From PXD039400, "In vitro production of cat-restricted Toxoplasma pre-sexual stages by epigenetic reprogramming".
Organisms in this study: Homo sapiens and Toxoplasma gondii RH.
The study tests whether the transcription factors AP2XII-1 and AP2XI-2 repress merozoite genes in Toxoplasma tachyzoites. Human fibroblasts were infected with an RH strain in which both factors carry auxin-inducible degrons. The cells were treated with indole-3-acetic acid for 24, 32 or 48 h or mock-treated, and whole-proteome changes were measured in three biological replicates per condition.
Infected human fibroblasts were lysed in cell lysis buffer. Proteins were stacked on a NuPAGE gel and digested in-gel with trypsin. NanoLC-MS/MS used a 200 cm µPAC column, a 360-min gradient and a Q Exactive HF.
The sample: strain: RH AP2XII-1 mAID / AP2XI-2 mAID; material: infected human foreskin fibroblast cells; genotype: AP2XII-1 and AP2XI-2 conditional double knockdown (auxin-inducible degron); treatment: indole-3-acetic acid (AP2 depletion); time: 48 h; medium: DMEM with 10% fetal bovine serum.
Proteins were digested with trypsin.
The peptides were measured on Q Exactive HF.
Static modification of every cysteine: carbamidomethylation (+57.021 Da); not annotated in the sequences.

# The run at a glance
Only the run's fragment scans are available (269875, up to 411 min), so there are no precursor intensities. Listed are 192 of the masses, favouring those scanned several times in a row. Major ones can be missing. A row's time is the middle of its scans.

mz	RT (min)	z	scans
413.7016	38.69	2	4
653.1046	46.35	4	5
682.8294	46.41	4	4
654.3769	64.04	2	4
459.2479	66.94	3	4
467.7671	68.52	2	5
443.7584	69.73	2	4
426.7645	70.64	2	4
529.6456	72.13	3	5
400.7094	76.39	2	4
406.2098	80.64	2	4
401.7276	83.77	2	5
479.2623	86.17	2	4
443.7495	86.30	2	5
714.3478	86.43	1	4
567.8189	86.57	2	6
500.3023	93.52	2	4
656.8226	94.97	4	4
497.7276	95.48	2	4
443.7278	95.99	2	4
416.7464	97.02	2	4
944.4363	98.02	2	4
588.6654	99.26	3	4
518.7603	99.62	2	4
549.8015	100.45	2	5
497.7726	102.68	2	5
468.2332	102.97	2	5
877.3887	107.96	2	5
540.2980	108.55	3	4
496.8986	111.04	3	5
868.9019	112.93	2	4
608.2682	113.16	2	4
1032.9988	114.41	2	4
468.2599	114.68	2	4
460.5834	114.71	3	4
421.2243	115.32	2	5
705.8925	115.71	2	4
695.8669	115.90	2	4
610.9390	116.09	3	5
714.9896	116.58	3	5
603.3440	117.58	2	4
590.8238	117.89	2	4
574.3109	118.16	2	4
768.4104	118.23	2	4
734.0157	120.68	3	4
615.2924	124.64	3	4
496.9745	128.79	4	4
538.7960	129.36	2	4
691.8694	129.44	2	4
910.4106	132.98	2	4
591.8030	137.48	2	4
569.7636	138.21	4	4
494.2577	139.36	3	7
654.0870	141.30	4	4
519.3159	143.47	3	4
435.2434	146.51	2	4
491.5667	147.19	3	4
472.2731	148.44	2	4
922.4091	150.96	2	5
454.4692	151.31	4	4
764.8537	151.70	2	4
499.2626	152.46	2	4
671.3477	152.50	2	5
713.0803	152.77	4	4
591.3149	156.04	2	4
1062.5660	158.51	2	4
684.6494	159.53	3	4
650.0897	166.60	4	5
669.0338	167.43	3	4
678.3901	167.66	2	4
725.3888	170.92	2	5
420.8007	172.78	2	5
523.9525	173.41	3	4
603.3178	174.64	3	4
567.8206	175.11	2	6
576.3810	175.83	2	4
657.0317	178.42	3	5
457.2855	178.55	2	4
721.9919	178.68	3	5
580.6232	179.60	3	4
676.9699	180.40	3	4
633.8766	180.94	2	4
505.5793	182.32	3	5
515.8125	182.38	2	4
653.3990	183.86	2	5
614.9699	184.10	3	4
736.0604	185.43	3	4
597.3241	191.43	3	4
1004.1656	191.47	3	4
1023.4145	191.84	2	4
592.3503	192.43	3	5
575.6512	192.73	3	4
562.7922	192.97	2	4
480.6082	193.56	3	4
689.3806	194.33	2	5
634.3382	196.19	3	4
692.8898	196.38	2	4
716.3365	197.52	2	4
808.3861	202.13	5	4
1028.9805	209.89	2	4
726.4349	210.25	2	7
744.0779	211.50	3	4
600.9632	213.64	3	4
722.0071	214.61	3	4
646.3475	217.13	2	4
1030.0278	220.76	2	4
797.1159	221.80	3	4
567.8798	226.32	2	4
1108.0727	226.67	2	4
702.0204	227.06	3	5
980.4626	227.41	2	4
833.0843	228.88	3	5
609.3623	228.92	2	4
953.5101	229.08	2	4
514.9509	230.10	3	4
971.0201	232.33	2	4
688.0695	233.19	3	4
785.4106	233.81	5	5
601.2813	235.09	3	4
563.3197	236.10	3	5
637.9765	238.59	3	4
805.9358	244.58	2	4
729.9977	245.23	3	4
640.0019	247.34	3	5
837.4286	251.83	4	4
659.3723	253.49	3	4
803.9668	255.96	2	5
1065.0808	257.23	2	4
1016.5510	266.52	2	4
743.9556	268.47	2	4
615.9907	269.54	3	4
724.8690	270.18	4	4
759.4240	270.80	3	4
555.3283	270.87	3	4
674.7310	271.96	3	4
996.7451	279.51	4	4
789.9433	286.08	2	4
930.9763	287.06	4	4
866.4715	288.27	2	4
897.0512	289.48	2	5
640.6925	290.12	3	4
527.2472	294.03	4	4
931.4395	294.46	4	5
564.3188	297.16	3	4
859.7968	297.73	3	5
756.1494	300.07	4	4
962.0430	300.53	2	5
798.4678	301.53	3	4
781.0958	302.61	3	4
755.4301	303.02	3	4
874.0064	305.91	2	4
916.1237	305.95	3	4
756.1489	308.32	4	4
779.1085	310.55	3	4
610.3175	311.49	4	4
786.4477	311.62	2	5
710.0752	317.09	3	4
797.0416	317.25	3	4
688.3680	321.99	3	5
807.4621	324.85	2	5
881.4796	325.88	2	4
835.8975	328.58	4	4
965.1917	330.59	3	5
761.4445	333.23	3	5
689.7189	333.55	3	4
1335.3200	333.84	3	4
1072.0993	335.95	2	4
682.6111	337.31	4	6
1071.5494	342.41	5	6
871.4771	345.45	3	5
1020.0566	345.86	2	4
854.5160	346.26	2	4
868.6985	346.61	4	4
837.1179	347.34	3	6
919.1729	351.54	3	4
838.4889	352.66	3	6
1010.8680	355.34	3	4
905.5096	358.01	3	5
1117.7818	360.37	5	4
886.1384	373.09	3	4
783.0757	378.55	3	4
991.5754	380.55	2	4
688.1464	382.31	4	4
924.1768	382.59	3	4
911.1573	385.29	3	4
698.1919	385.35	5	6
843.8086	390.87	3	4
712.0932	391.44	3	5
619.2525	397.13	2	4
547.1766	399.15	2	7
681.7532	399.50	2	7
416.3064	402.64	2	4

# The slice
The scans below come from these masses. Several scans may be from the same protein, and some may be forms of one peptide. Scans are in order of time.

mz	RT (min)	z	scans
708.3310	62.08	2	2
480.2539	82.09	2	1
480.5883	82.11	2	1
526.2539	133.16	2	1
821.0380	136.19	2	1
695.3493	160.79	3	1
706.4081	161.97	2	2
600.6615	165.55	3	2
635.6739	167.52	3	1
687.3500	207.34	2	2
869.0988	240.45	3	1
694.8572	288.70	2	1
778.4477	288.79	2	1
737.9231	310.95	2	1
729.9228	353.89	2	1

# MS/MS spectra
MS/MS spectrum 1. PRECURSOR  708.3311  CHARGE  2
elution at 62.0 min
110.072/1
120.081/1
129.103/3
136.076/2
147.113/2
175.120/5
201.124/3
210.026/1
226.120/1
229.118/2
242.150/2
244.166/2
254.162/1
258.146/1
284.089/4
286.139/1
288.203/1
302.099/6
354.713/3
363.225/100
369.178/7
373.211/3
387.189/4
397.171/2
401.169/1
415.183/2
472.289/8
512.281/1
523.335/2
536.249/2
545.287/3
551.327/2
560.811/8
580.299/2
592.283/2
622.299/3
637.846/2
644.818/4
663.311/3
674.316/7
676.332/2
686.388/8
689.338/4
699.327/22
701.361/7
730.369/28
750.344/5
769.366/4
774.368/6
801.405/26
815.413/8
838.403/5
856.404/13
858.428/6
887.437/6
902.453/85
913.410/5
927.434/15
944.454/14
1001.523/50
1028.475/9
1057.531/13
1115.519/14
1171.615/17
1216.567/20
Ion assignments: 175.12 y1 +R; 622.30 y5; 769.37 y6 +F; 856.40 y7 +S; 927.43 y8 +A; 1028.48 y9 +T; 1115.52 y10 +S; 1216.57 y11 +T; 838.40 y7-H2O; 699.33 p-H2O++; 120.08 imm. F
Proposed sequence: AQTSTASFGQFDR
Confidence: very high
From: Ribosome biogenesis regulatory protein (BN1205_011490, A0A0F7UQF2, Toxoplasma gondii)

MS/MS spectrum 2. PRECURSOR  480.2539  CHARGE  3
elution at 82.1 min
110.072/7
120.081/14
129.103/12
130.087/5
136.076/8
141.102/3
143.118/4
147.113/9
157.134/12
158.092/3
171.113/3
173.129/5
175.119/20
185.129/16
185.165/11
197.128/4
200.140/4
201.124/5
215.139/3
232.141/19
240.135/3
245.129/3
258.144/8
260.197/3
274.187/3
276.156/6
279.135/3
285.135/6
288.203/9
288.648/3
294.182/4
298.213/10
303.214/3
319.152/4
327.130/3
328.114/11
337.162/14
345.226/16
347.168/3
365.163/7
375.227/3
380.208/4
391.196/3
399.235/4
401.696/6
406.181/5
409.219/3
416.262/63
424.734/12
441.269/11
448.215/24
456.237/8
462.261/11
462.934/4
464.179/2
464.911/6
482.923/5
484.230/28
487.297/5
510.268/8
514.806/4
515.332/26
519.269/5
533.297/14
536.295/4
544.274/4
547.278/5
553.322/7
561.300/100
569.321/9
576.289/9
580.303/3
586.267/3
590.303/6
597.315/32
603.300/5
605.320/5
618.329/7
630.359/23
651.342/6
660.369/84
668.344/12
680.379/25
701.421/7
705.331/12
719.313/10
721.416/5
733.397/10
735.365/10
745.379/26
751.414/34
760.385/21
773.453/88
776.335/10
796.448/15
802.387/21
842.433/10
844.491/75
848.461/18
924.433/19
Ion assignments: 175.12 y1 +R; 274.19 y2 +V; 345.23 y3 +A; 416.26 y4 +A; 515.33 y5 +V; 630.36 y6 +D; 745.38 y7 +D; 842.43 y8 +P; 337.16 b3 +AQH; 484.23 b4 +F; 597.32 b5 +L; 158.09 y1-NH3; 399.24 y4-NH3; 319.15 b3-H2O; 456.24 a4; 569.32 a5; 328.11 int PDD; 110.07 imm. H; 120.08 imm. F
Proposed sequence: AQHFLPDDVAAVR
Confidence: very high
From: molybdopterin adenylyltransferase (BN1205_014305, A0A0F7UNE7, Toxoplasma gondii)
Probably mixed in: IALVITDGR (2+, m/z 479.29): 185.13 b2; 232.14 y2; 298.21 b3; 347.17 y3; 448.22 y4; 561.30 y5; 660.37 y6; 773.45 y7; 844.49 y8

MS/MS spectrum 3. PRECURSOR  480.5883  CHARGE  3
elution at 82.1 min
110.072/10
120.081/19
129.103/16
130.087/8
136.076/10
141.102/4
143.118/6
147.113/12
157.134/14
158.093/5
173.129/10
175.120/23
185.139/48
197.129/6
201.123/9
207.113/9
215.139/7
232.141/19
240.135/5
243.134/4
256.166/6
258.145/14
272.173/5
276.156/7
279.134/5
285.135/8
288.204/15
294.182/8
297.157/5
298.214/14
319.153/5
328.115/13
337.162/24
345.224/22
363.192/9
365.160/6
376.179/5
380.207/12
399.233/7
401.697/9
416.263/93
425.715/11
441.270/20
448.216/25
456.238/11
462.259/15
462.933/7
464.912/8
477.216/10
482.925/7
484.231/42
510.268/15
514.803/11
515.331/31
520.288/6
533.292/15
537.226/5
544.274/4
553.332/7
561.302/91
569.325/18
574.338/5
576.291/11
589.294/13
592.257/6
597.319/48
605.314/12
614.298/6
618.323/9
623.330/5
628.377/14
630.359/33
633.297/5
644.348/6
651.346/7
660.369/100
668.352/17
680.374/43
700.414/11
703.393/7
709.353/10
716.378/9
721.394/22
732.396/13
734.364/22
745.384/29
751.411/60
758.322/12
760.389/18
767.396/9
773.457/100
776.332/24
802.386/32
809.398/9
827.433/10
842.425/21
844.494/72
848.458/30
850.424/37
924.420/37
Ion assignments: 175.12 y1 +R; 345.22 y3 +AV; 416.26 y4 +A; 515.33 y5 +V; 630.36 y6 +D; 745.38 y7 +D; 337.16 b3 +AQH; 484.23 b4 +F; 597.32 b5 +L; 809.40 b7 +PD; 924.42 b8 +D; 158.09 y1-NH3; 399.23 y4-NH3; 319.15 b3-H2O; 456.24 a4; 328.12 int PDD; 110.07 imm. H; 120.08 imm. F
Proposed sequence: AQHFLPDDVAAVR at M+1
Confidence: very high
From: molybdopterin adenylyltransferase (BN1205_014305, A0A0F7UNE7, Toxoplasma gondii)

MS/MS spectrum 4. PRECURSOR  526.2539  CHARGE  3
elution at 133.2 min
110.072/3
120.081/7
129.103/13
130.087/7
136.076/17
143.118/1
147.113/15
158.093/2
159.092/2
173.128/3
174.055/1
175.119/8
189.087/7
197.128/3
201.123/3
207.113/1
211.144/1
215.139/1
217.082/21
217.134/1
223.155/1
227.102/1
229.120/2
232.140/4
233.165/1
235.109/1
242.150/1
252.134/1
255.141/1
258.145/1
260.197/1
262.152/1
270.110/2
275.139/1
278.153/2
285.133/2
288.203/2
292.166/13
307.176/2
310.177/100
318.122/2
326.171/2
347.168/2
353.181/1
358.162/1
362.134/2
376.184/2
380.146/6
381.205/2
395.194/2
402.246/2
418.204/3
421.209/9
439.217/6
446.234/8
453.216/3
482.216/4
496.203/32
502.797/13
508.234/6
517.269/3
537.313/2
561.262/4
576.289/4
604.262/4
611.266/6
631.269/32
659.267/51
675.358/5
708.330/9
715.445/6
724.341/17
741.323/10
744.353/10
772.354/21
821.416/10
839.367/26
Ion assignments: -
Proposed sequence: no reliable match

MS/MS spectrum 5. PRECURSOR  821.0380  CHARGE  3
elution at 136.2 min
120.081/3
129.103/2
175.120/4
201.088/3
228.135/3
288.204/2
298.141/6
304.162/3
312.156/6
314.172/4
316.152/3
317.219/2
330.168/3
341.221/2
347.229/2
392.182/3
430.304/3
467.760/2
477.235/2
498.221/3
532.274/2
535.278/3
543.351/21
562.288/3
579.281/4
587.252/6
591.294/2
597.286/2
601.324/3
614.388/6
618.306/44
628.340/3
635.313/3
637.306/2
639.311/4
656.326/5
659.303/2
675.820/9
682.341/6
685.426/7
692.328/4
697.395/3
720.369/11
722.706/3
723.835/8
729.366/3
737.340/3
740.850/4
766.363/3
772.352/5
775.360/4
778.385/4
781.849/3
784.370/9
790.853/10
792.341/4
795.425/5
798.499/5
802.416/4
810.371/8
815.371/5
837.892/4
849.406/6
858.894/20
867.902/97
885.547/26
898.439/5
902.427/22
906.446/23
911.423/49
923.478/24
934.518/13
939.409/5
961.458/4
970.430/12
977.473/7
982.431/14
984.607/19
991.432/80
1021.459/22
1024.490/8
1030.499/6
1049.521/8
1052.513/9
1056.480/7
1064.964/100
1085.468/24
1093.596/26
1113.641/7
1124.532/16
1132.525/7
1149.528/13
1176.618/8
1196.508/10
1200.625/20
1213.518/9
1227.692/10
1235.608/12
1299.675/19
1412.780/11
Ion assignments: 175.12 y1 +R; 304.16 y2 +E; 532.27 y4 +VE; 934.52 y7 +FVR; 467.76 y7++; 1235.61 y10 +GED; 618.31 y10++; 675.82 y11++ +D; 867.90 y15++; 911.42 y16++ +S; 991.43 y17++ +C; 1064.96 y18++ +F; 330.17 b3 +DTI; 477.24 b4 +F; 781.85 y13-H2O++; 810.37 y14-H2O++; 858.89 y15-H2O++; 982.43 y17-H2O++; 312.16 b3-H2O; 120.08 imm. F
Proposed sequence: DTIFCSPGTEDGEDFVRVEER at M+3
Confidence: very high
From: Uncharacterized protein (TGRH88_038060, A0A7J6K7M9, Toxoplasma gondii)

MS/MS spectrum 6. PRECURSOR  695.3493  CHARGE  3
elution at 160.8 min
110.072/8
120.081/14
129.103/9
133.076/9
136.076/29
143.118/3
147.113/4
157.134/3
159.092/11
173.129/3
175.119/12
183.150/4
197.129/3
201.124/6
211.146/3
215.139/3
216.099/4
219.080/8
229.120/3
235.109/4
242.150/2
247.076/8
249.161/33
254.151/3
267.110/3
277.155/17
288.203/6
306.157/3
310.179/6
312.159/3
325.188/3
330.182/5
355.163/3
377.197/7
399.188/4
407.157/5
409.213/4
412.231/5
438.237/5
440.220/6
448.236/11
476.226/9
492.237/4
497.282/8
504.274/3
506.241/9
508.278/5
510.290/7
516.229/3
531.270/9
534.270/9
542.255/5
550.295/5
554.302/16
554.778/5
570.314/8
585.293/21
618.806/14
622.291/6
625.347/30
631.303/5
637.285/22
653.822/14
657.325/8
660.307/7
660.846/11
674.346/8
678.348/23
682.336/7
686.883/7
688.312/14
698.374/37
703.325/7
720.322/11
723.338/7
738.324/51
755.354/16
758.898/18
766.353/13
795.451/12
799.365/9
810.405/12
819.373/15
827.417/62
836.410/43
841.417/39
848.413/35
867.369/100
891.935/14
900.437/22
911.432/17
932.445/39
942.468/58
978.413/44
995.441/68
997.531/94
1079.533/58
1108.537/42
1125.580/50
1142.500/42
Ion assignments: 175.12 y1 +R; 288.20 y2 +L; 448.24 y3 +C; 585.29 y4 +H; 698.37 y5 +L; 827.42 y6 +E; 997.53 y8 +GI; 1125.58 y9 +Q; 277.16 b2 +YL; 440.22 b3 +Y; 810.41 y6-NH3; 1108.54 y9-NH3; 554.78 y9-NH3++; 618.81 y10-NH3++; 249.16 a2; 412.23 a3; 407.16 int YDQ; 110.07 imm. H; 136.08 imm. Y
Proposed sequence: YLYIYDQQGIELHCLR
Confidence: very high
From: WD domain, G-beta repeat-containing protein (BN1205_015640, A0A0F7UZH9, Toxoplasma gondii)

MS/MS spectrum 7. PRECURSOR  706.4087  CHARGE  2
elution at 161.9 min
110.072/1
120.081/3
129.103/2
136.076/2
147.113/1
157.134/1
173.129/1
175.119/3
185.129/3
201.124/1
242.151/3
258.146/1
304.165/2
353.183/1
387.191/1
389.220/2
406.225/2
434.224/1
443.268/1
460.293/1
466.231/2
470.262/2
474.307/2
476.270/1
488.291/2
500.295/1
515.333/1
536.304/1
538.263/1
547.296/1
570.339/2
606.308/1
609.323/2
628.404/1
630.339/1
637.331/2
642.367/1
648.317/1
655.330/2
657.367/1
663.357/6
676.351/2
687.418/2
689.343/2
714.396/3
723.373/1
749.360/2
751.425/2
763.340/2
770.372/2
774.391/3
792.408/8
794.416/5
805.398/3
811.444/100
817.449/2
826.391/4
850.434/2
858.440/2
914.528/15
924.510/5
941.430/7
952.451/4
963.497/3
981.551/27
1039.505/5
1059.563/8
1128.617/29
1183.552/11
Ion assignments: 175.12 y1 +R; 570.34 y5; 657.37 y6 +S; 714.40 y7 +G; 811.44 y8 +P; 406.23 y8++; 981.55 y10 +GL; 1128.62 y11 +F; 185.13 b2 +AL; 488.29 b5 +VFG; 794.42 y8-NH3; 157.13 a2; 460.29 a5; 304.17 int VFG; 538.26 int PGSPQA; 120.08 imm. F
Proposed sequence: ALVFGLPGSPQAVR
Confidence: very high
From: molybdopterin adenylyltransferase (BN1205_014305, A0A0F7UNE7, Toxoplasma gondii)

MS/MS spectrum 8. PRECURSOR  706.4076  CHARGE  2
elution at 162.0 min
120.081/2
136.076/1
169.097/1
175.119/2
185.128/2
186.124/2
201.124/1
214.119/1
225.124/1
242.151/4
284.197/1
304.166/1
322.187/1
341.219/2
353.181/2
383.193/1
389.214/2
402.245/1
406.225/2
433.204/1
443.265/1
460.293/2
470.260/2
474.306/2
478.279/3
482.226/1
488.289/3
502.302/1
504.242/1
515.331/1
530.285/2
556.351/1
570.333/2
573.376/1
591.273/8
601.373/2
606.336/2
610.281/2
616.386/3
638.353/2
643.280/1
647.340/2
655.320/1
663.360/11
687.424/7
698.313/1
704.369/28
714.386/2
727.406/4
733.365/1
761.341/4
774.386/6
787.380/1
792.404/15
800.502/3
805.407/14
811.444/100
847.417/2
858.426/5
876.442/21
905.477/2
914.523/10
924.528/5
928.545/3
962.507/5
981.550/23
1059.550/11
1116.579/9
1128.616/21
Same precursor as scan 7 and at about the same time. Shared peaks include scan 7's b5, y1, y5, y7, y8, y8++, y10 and y11.
Ion assignments: 175.12 y1 +R; 570.33 y5; 714.39 y7 +GS; 811.44 y8 +P; 406.23 y8++; 924.53 y9 +L; 981.55 y10 +G; 1128.62 y11 +F; 185.13 b2 +AL; 284.20 b3 +V; 488.29 b5 +FG; 601.37 b6 +L; 460.29 a5; 573.38 a6; 304.17 int VFG; 120.08 imm. F
Proposed sequence: ALVFGLPGSPQAVR
Confidence: very high
From: molybdopterin adenylyltransferase (BN1205_014305, A0A0F7UNE7, Toxoplasma gondii)

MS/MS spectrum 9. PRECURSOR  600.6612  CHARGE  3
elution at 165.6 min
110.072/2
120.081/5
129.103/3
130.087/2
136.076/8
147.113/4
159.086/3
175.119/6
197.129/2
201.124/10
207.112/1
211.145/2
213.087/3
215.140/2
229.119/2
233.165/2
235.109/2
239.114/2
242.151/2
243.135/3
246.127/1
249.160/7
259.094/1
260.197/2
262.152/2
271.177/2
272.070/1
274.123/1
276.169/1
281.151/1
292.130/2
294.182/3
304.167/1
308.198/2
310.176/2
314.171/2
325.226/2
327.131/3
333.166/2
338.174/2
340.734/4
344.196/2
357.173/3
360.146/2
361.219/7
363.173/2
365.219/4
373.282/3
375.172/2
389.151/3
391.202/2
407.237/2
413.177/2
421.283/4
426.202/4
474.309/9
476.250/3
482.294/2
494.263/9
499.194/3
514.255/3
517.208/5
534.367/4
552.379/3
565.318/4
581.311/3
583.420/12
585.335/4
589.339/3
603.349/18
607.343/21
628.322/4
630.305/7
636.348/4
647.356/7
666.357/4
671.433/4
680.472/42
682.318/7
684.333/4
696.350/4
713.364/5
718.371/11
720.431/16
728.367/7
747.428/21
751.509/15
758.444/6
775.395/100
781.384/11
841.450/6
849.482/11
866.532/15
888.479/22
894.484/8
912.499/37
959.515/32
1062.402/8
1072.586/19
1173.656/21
Ion assignments: 175.12 y1 +R; 262.15 y2 +S; 361.22 y3 +V; 474.31 y4 +L; 603.35 y5 +E; 718.37 y6 +D; 775.40 y7 +G; 888.48 y8 +I; 959.52 y9 +A; 1072.59 y10 +L; 1173.66 y11 +T; 391.20 b3 +YLN; 314.17 b5++ +VH; 728.37 b6 +T; 841.45 b7 +L; 912.50 b8 +A; 344.20 y3-NH3; 585.34 y5-H2O; 647.36 y12-NH3++; 894.48 b8-H2O; 249.16 a2; 197.13 int TL-H2O; 215.14 int TL; 239.11 int HT; 242.15 int AIG; 243.14 int EL; 110.07 imm. H; 136.08 imm. Y
Proposed sequence: YLNVHTLAIGDELVSR
Confidence: very high
From: molybdopterin adenylyltransferase (BN1205_014305, A0A0F7UNE7, Toxoplasma gondii)

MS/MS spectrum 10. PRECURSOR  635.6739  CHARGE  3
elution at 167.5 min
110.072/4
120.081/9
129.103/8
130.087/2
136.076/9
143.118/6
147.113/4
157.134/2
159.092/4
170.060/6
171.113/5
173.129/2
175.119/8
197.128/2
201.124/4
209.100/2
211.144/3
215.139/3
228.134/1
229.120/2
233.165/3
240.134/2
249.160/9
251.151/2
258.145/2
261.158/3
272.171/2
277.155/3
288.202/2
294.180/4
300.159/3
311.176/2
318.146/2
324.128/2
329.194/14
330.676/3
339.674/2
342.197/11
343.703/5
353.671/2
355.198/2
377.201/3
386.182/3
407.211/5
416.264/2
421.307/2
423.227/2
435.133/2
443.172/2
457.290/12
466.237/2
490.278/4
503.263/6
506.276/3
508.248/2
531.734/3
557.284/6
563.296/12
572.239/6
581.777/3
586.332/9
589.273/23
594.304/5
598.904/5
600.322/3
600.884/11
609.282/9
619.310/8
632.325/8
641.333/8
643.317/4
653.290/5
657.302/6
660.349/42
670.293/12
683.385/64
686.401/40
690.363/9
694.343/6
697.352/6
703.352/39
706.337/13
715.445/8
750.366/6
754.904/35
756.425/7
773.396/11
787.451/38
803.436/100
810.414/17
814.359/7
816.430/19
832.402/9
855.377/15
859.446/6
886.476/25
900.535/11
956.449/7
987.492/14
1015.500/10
Ion assignments: 175.12 y1 +R; 686.40 y6; 343.70 y6++; 787.45 y7 +T; 900.54 y8 +I; 754.90 y13++; 803.44 y14++ +P; 171.11 b2 +VA; 300.16 b3 +E; 641.33 y11-NH3++; 859.45 y15-NH3++; 143.12 a2; 609.28 int PLTCH; 706.34 int PPLTCH; 110.07 imm. H; 120.08 imm. F
Proposed sequence: VAEPPLTCHITPPFLGR
Confidence: high
From: molybdopterin adenylyltransferase (BN1205_014305, A0A0F7UNE7, Toxoplasma gondii)

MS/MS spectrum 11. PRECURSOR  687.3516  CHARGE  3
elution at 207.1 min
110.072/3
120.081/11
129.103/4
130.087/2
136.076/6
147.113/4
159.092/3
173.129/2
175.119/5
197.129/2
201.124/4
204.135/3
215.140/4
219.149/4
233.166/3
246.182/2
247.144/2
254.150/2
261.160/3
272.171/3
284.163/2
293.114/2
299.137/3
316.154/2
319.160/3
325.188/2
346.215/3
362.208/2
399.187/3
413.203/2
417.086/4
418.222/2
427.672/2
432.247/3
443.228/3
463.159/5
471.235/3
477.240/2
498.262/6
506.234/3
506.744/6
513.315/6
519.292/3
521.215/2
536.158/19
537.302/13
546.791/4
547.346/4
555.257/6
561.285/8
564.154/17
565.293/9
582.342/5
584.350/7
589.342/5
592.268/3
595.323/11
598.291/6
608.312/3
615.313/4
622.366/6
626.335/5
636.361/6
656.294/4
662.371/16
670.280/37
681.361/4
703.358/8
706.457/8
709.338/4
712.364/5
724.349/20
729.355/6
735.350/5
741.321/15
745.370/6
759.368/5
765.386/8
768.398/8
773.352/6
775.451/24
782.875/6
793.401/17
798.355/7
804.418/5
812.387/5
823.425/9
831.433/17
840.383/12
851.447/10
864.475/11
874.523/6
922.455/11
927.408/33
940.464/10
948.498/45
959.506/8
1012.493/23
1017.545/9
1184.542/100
Ion assignments: 175.12 y1 +R; 319.16 y5++; 432.25 y7++ +LI; 293.11 b2 +YE; 615.31 b5 +KPP; 1012.49 b8 +FSY; 506.74 b8++; 712.36 b12++; 940.46 y16-NH3++; 598.29 b5-NH3; 555.26 b9-NH3++; 703.36 b12-H2O++; 120.08 imm. F; 136.08 imm. Y
Proposed sequence: YEKPPFSYNALIMM(+15.99)AIR
Confidence: low
Next best: YEKPPFSYNALIM(+15.99)MAIR - very low
Localization is not certain.
From: Forkhead box protein G1 (FOXG1, P55316, Homo sapiens)

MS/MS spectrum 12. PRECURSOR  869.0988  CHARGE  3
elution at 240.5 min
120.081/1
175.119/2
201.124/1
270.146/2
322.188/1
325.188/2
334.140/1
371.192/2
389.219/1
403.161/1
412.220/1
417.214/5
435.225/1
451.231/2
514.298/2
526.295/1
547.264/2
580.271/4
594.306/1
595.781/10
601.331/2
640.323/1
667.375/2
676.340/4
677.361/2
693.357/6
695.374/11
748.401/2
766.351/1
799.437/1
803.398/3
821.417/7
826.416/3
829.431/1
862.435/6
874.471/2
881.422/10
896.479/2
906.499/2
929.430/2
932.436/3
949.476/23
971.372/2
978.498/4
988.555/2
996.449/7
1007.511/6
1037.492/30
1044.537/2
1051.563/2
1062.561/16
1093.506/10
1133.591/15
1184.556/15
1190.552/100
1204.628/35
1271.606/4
Ion assignments: 175.12 y1 +R; 322.19 y2 +F; 451.23 y3 +E; 580.27 y4 +E; 693.36 y5 +L; 821.42 y6 +Q; 1037.49 y8 +SE; 1184.56 y9 +F; 371.19 b4; 695.37 b7 +PQV; 677.36 b7-H2O; 988.56 b10-H2O; 667.38 a7; 325.19 int PQV; 412.22 int VSPQ; 120.08 imm. F
Proposed sequence: SPVSPQVPLTVDNSFSEQLEEFR
Confidence: very high
From: Uncharacterized protein (TGRH88_038060, A0A7J6K7M9, Toxoplasma gondii)
Probably mixed in: AFDSIAALSNFSPLER (2+, m/z 869.44): 334.14 b3; 514.30 y4; 601.33 y5; 748.40 y6; 949.48 y8; 1062.56 y9; 1133.59 y10; 1204.63 y11

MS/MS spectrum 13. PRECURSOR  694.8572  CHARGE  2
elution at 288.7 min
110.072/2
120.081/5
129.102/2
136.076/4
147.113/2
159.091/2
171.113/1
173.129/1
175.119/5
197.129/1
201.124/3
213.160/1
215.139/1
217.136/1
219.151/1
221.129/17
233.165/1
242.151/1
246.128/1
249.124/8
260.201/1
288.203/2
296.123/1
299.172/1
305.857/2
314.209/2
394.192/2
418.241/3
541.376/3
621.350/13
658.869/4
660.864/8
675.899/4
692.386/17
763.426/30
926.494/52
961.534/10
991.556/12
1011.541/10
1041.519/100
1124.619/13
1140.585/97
Ion assignments: 175.12 y1 +R; 288.20 y2 +L; 621.35 y4 +WF; 692.39 y5 +A; 763.43 y6 +A; 926.49 y7 +Y; 1041.52 y8 +D; 1140.59 y9 +V; 249.12 b2 +TF; 418.24 y3-NH3; 221.13 a2; 120.08 imm. F; 136.08 imm. Y; 159.09 imm. W
Proposed sequence: TFVDYAAWFLR
Confidence: very high
From: Uncharacterized protein (TGRH88_038060, A0A7J6K7M9, Toxoplasma gondii)

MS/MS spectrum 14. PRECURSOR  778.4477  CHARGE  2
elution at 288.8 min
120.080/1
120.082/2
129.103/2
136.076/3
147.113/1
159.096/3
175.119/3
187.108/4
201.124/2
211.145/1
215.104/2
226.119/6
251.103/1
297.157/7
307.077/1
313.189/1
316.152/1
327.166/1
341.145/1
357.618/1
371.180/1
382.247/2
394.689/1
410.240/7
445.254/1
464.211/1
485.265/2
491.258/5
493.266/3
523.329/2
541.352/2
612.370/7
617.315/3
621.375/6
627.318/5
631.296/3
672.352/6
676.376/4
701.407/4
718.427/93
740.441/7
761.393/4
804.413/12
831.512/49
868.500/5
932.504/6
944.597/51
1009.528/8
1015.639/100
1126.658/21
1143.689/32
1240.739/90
Ion assignments: 175.12 y1 +R; 621.38 y5; 718.43 y6 +P; 831.51 y7 +L; 944.60 y8 +L; 1015.64 y9 +A; 1143.69 y10 +Q; 1240.74 y11 +P; 215.10 b2 +DV; 316.15 b3 +T; 491.26 y4-NH3; 701.41 y6-NH3; 1126.66 y10-NH3; 612.37 y11-NH3++; 187.11 a2; 201.12 int VT; 211.15 int LP; 226.12 int PQ; 297.16 int PQA; 313.19 int QAL; 327.17 int TPQ; 410.24 int PQAL; 523.33 int PQALL; 120.08 imm. F
Proposed sequence: DVTPQALLPLFSVR
Confidence: very high
From: molybdopterin adenylyltransferase (BN1205_014305, A0A0F7UNE7, Toxoplasma gondii)

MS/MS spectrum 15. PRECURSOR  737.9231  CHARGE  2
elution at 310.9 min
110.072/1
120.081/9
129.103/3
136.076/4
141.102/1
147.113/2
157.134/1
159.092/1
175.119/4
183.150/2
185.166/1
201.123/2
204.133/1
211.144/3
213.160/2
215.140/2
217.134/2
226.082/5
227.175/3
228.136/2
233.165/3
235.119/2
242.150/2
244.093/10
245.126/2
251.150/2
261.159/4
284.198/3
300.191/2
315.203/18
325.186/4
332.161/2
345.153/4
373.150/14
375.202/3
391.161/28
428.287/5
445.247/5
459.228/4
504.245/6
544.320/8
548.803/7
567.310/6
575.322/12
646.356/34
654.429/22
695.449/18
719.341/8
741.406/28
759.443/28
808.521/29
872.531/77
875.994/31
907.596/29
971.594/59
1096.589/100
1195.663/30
Ion assignments: 147.11 y1 +K; 315.20 y3 +PA; 428.29 y4 +L; 575.32 y5 +M(+15.99); 646.36 y6 +A; 759.44 y7 +L; 872.53 y8 +L; 971.59 y9 +V; 244.09 b2 +EN; 391.16 b3 +F; 504.25 b4 +L; 129.10 y1-H2O; 201.12 y2-NH3; 695.45 y7-CH4SO; 907.60 y9-CH4SO; 226.08 b2-H2O; 373.15 b3-H2O; 183.15 int LP-CO; 185.17 int LV-CO; 211.14 int LP; 213.16 int LV; 227.18 int LL; 233.17 int FL-CO; 261.16 int FL; 375.20 int NFL; 445.25 int LLAM(+15.99); 120.08 imm. F
Proposed sequence: ENFLVLLAM(+15.99)LPAK
Confidence: very high
From: Uncharacterized protein (TGRH88_038060, A0A7J6K7M9, Toxoplasma gondii)

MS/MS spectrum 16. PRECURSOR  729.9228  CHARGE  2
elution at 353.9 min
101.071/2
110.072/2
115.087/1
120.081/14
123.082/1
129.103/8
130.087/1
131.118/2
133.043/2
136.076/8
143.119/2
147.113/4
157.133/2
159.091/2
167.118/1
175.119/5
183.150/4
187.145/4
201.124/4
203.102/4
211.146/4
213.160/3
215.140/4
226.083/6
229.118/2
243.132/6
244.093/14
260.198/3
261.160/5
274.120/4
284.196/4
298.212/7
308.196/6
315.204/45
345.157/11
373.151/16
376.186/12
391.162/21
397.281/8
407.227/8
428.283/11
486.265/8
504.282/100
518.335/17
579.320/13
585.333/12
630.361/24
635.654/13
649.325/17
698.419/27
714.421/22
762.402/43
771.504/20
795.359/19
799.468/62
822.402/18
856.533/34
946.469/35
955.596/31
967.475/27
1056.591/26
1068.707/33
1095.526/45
Relative to scan 15, the neutral mass is about 16.00 Da lighter. Recurring here: that scan's b2, b3, y1, y3 and y4. Moved by the same mass: scan 15's y6 to 630.36, y8 to 856.53, y9 to 955.60.
Ion assignments: 147.11 y1 +K; 315.20 y3 +PA; 428.28 y4 +L; 630.36 y6 +AM; 856.53 y8 +LL; 955.60 y9 +V; 244.09 b2 +EN; 391.16 b3 +F; 129.10 y1-H2O; 130.09 y1-NH3; 201.12 y2-NH3; 226.08 b2-H2O; 373.15 b3-H2O; 298.21 int LLA; 397.28 int VLLA; 120.08 imm. F
Proposed sequence: ENFLVLLAMLPAK
Confidence: very high
From: Uncharacterized protein (TGRH88_038060, A0A7J6K7M9, Toxoplasma gondii)

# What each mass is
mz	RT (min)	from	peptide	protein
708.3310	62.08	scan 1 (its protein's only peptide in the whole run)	AQTSTASFGQFDR	Ribosome biogenesis regulatory protein (A0A0F7UQF2) (rests on one peptide)
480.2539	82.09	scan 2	AQHFLPDDVAAVR	molybdopterin adenylyltransferase (A0A0F7UNE7)
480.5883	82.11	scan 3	AQHFLPDDVAAVR at M+1	molybdopterin adenylyltransferase (A0A0F7UNE7)
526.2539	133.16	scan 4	unknown	-
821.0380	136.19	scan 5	DTIFCSPGTEDGEDFVRVEER at M+3	Uncharacterized protein (A0A7J6K7M9)
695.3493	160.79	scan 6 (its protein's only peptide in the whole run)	YLYIYDQQGIELHCLR	WD domain, G-beta repeat-containing protein (A0A0F7UZH9) (rests on one peptide)
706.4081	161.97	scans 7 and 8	ALVFGLPGSPQAVR	molybdopterin adenylyltransferase (A0A0F7UNE7)
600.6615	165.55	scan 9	YLNVHTLAIGDELVSR	molybdopterin adenylyltransferase (A0A0F7UNE7)
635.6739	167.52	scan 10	VAEPPLTCHITPPFLGR	molybdopterin adenylyltransferase (A0A0F7UNE7)
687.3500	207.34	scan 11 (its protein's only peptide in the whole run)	YEKPPFSYNALIMM(+15.99)AIR (site uncertain)	FOXG1 (rests on one peptide)
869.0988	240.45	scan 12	SPVSPQVPLTVDNSFSEQLEEFR	Uncharacterized protein (A0A7J6K7M9)
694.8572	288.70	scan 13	TFVDYAAWFLR	Uncharacterized protein (A0A7J6K7M9)
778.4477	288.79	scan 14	DVTPQALLPLFSVR	molybdopterin adenylyltransferase (A0A0F7UNE7)
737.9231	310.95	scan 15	ENFLVLLAM(+15.99)LPAK	Uncharacterized protein (A0A7J6K7M9)
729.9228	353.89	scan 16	ENFLVLLAMLPAK	Uncharacterized protein (A0A7J6K7M9)

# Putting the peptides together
- Scans 2, 3, 7, 8, 9, 10 and 14: 5 peptides of molybdopterin adenylyltransferase (BN1205_014305, A0A0F7UNE7, Toxoplasma gondii). These scans cover residues 175-191, 396-411, 502-514, 1120-1133 and 1221-1234 of its 1255 residues.
- Scans 5, 12, 13, 15 and 16: 4 peptides of Uncharacterized protein (TGRH88_038060, A0A7J6K7M9, Toxoplasma gondii). These scans cover residues 127-147, 260-270, 337-359 and 501-513 of its 543 residues.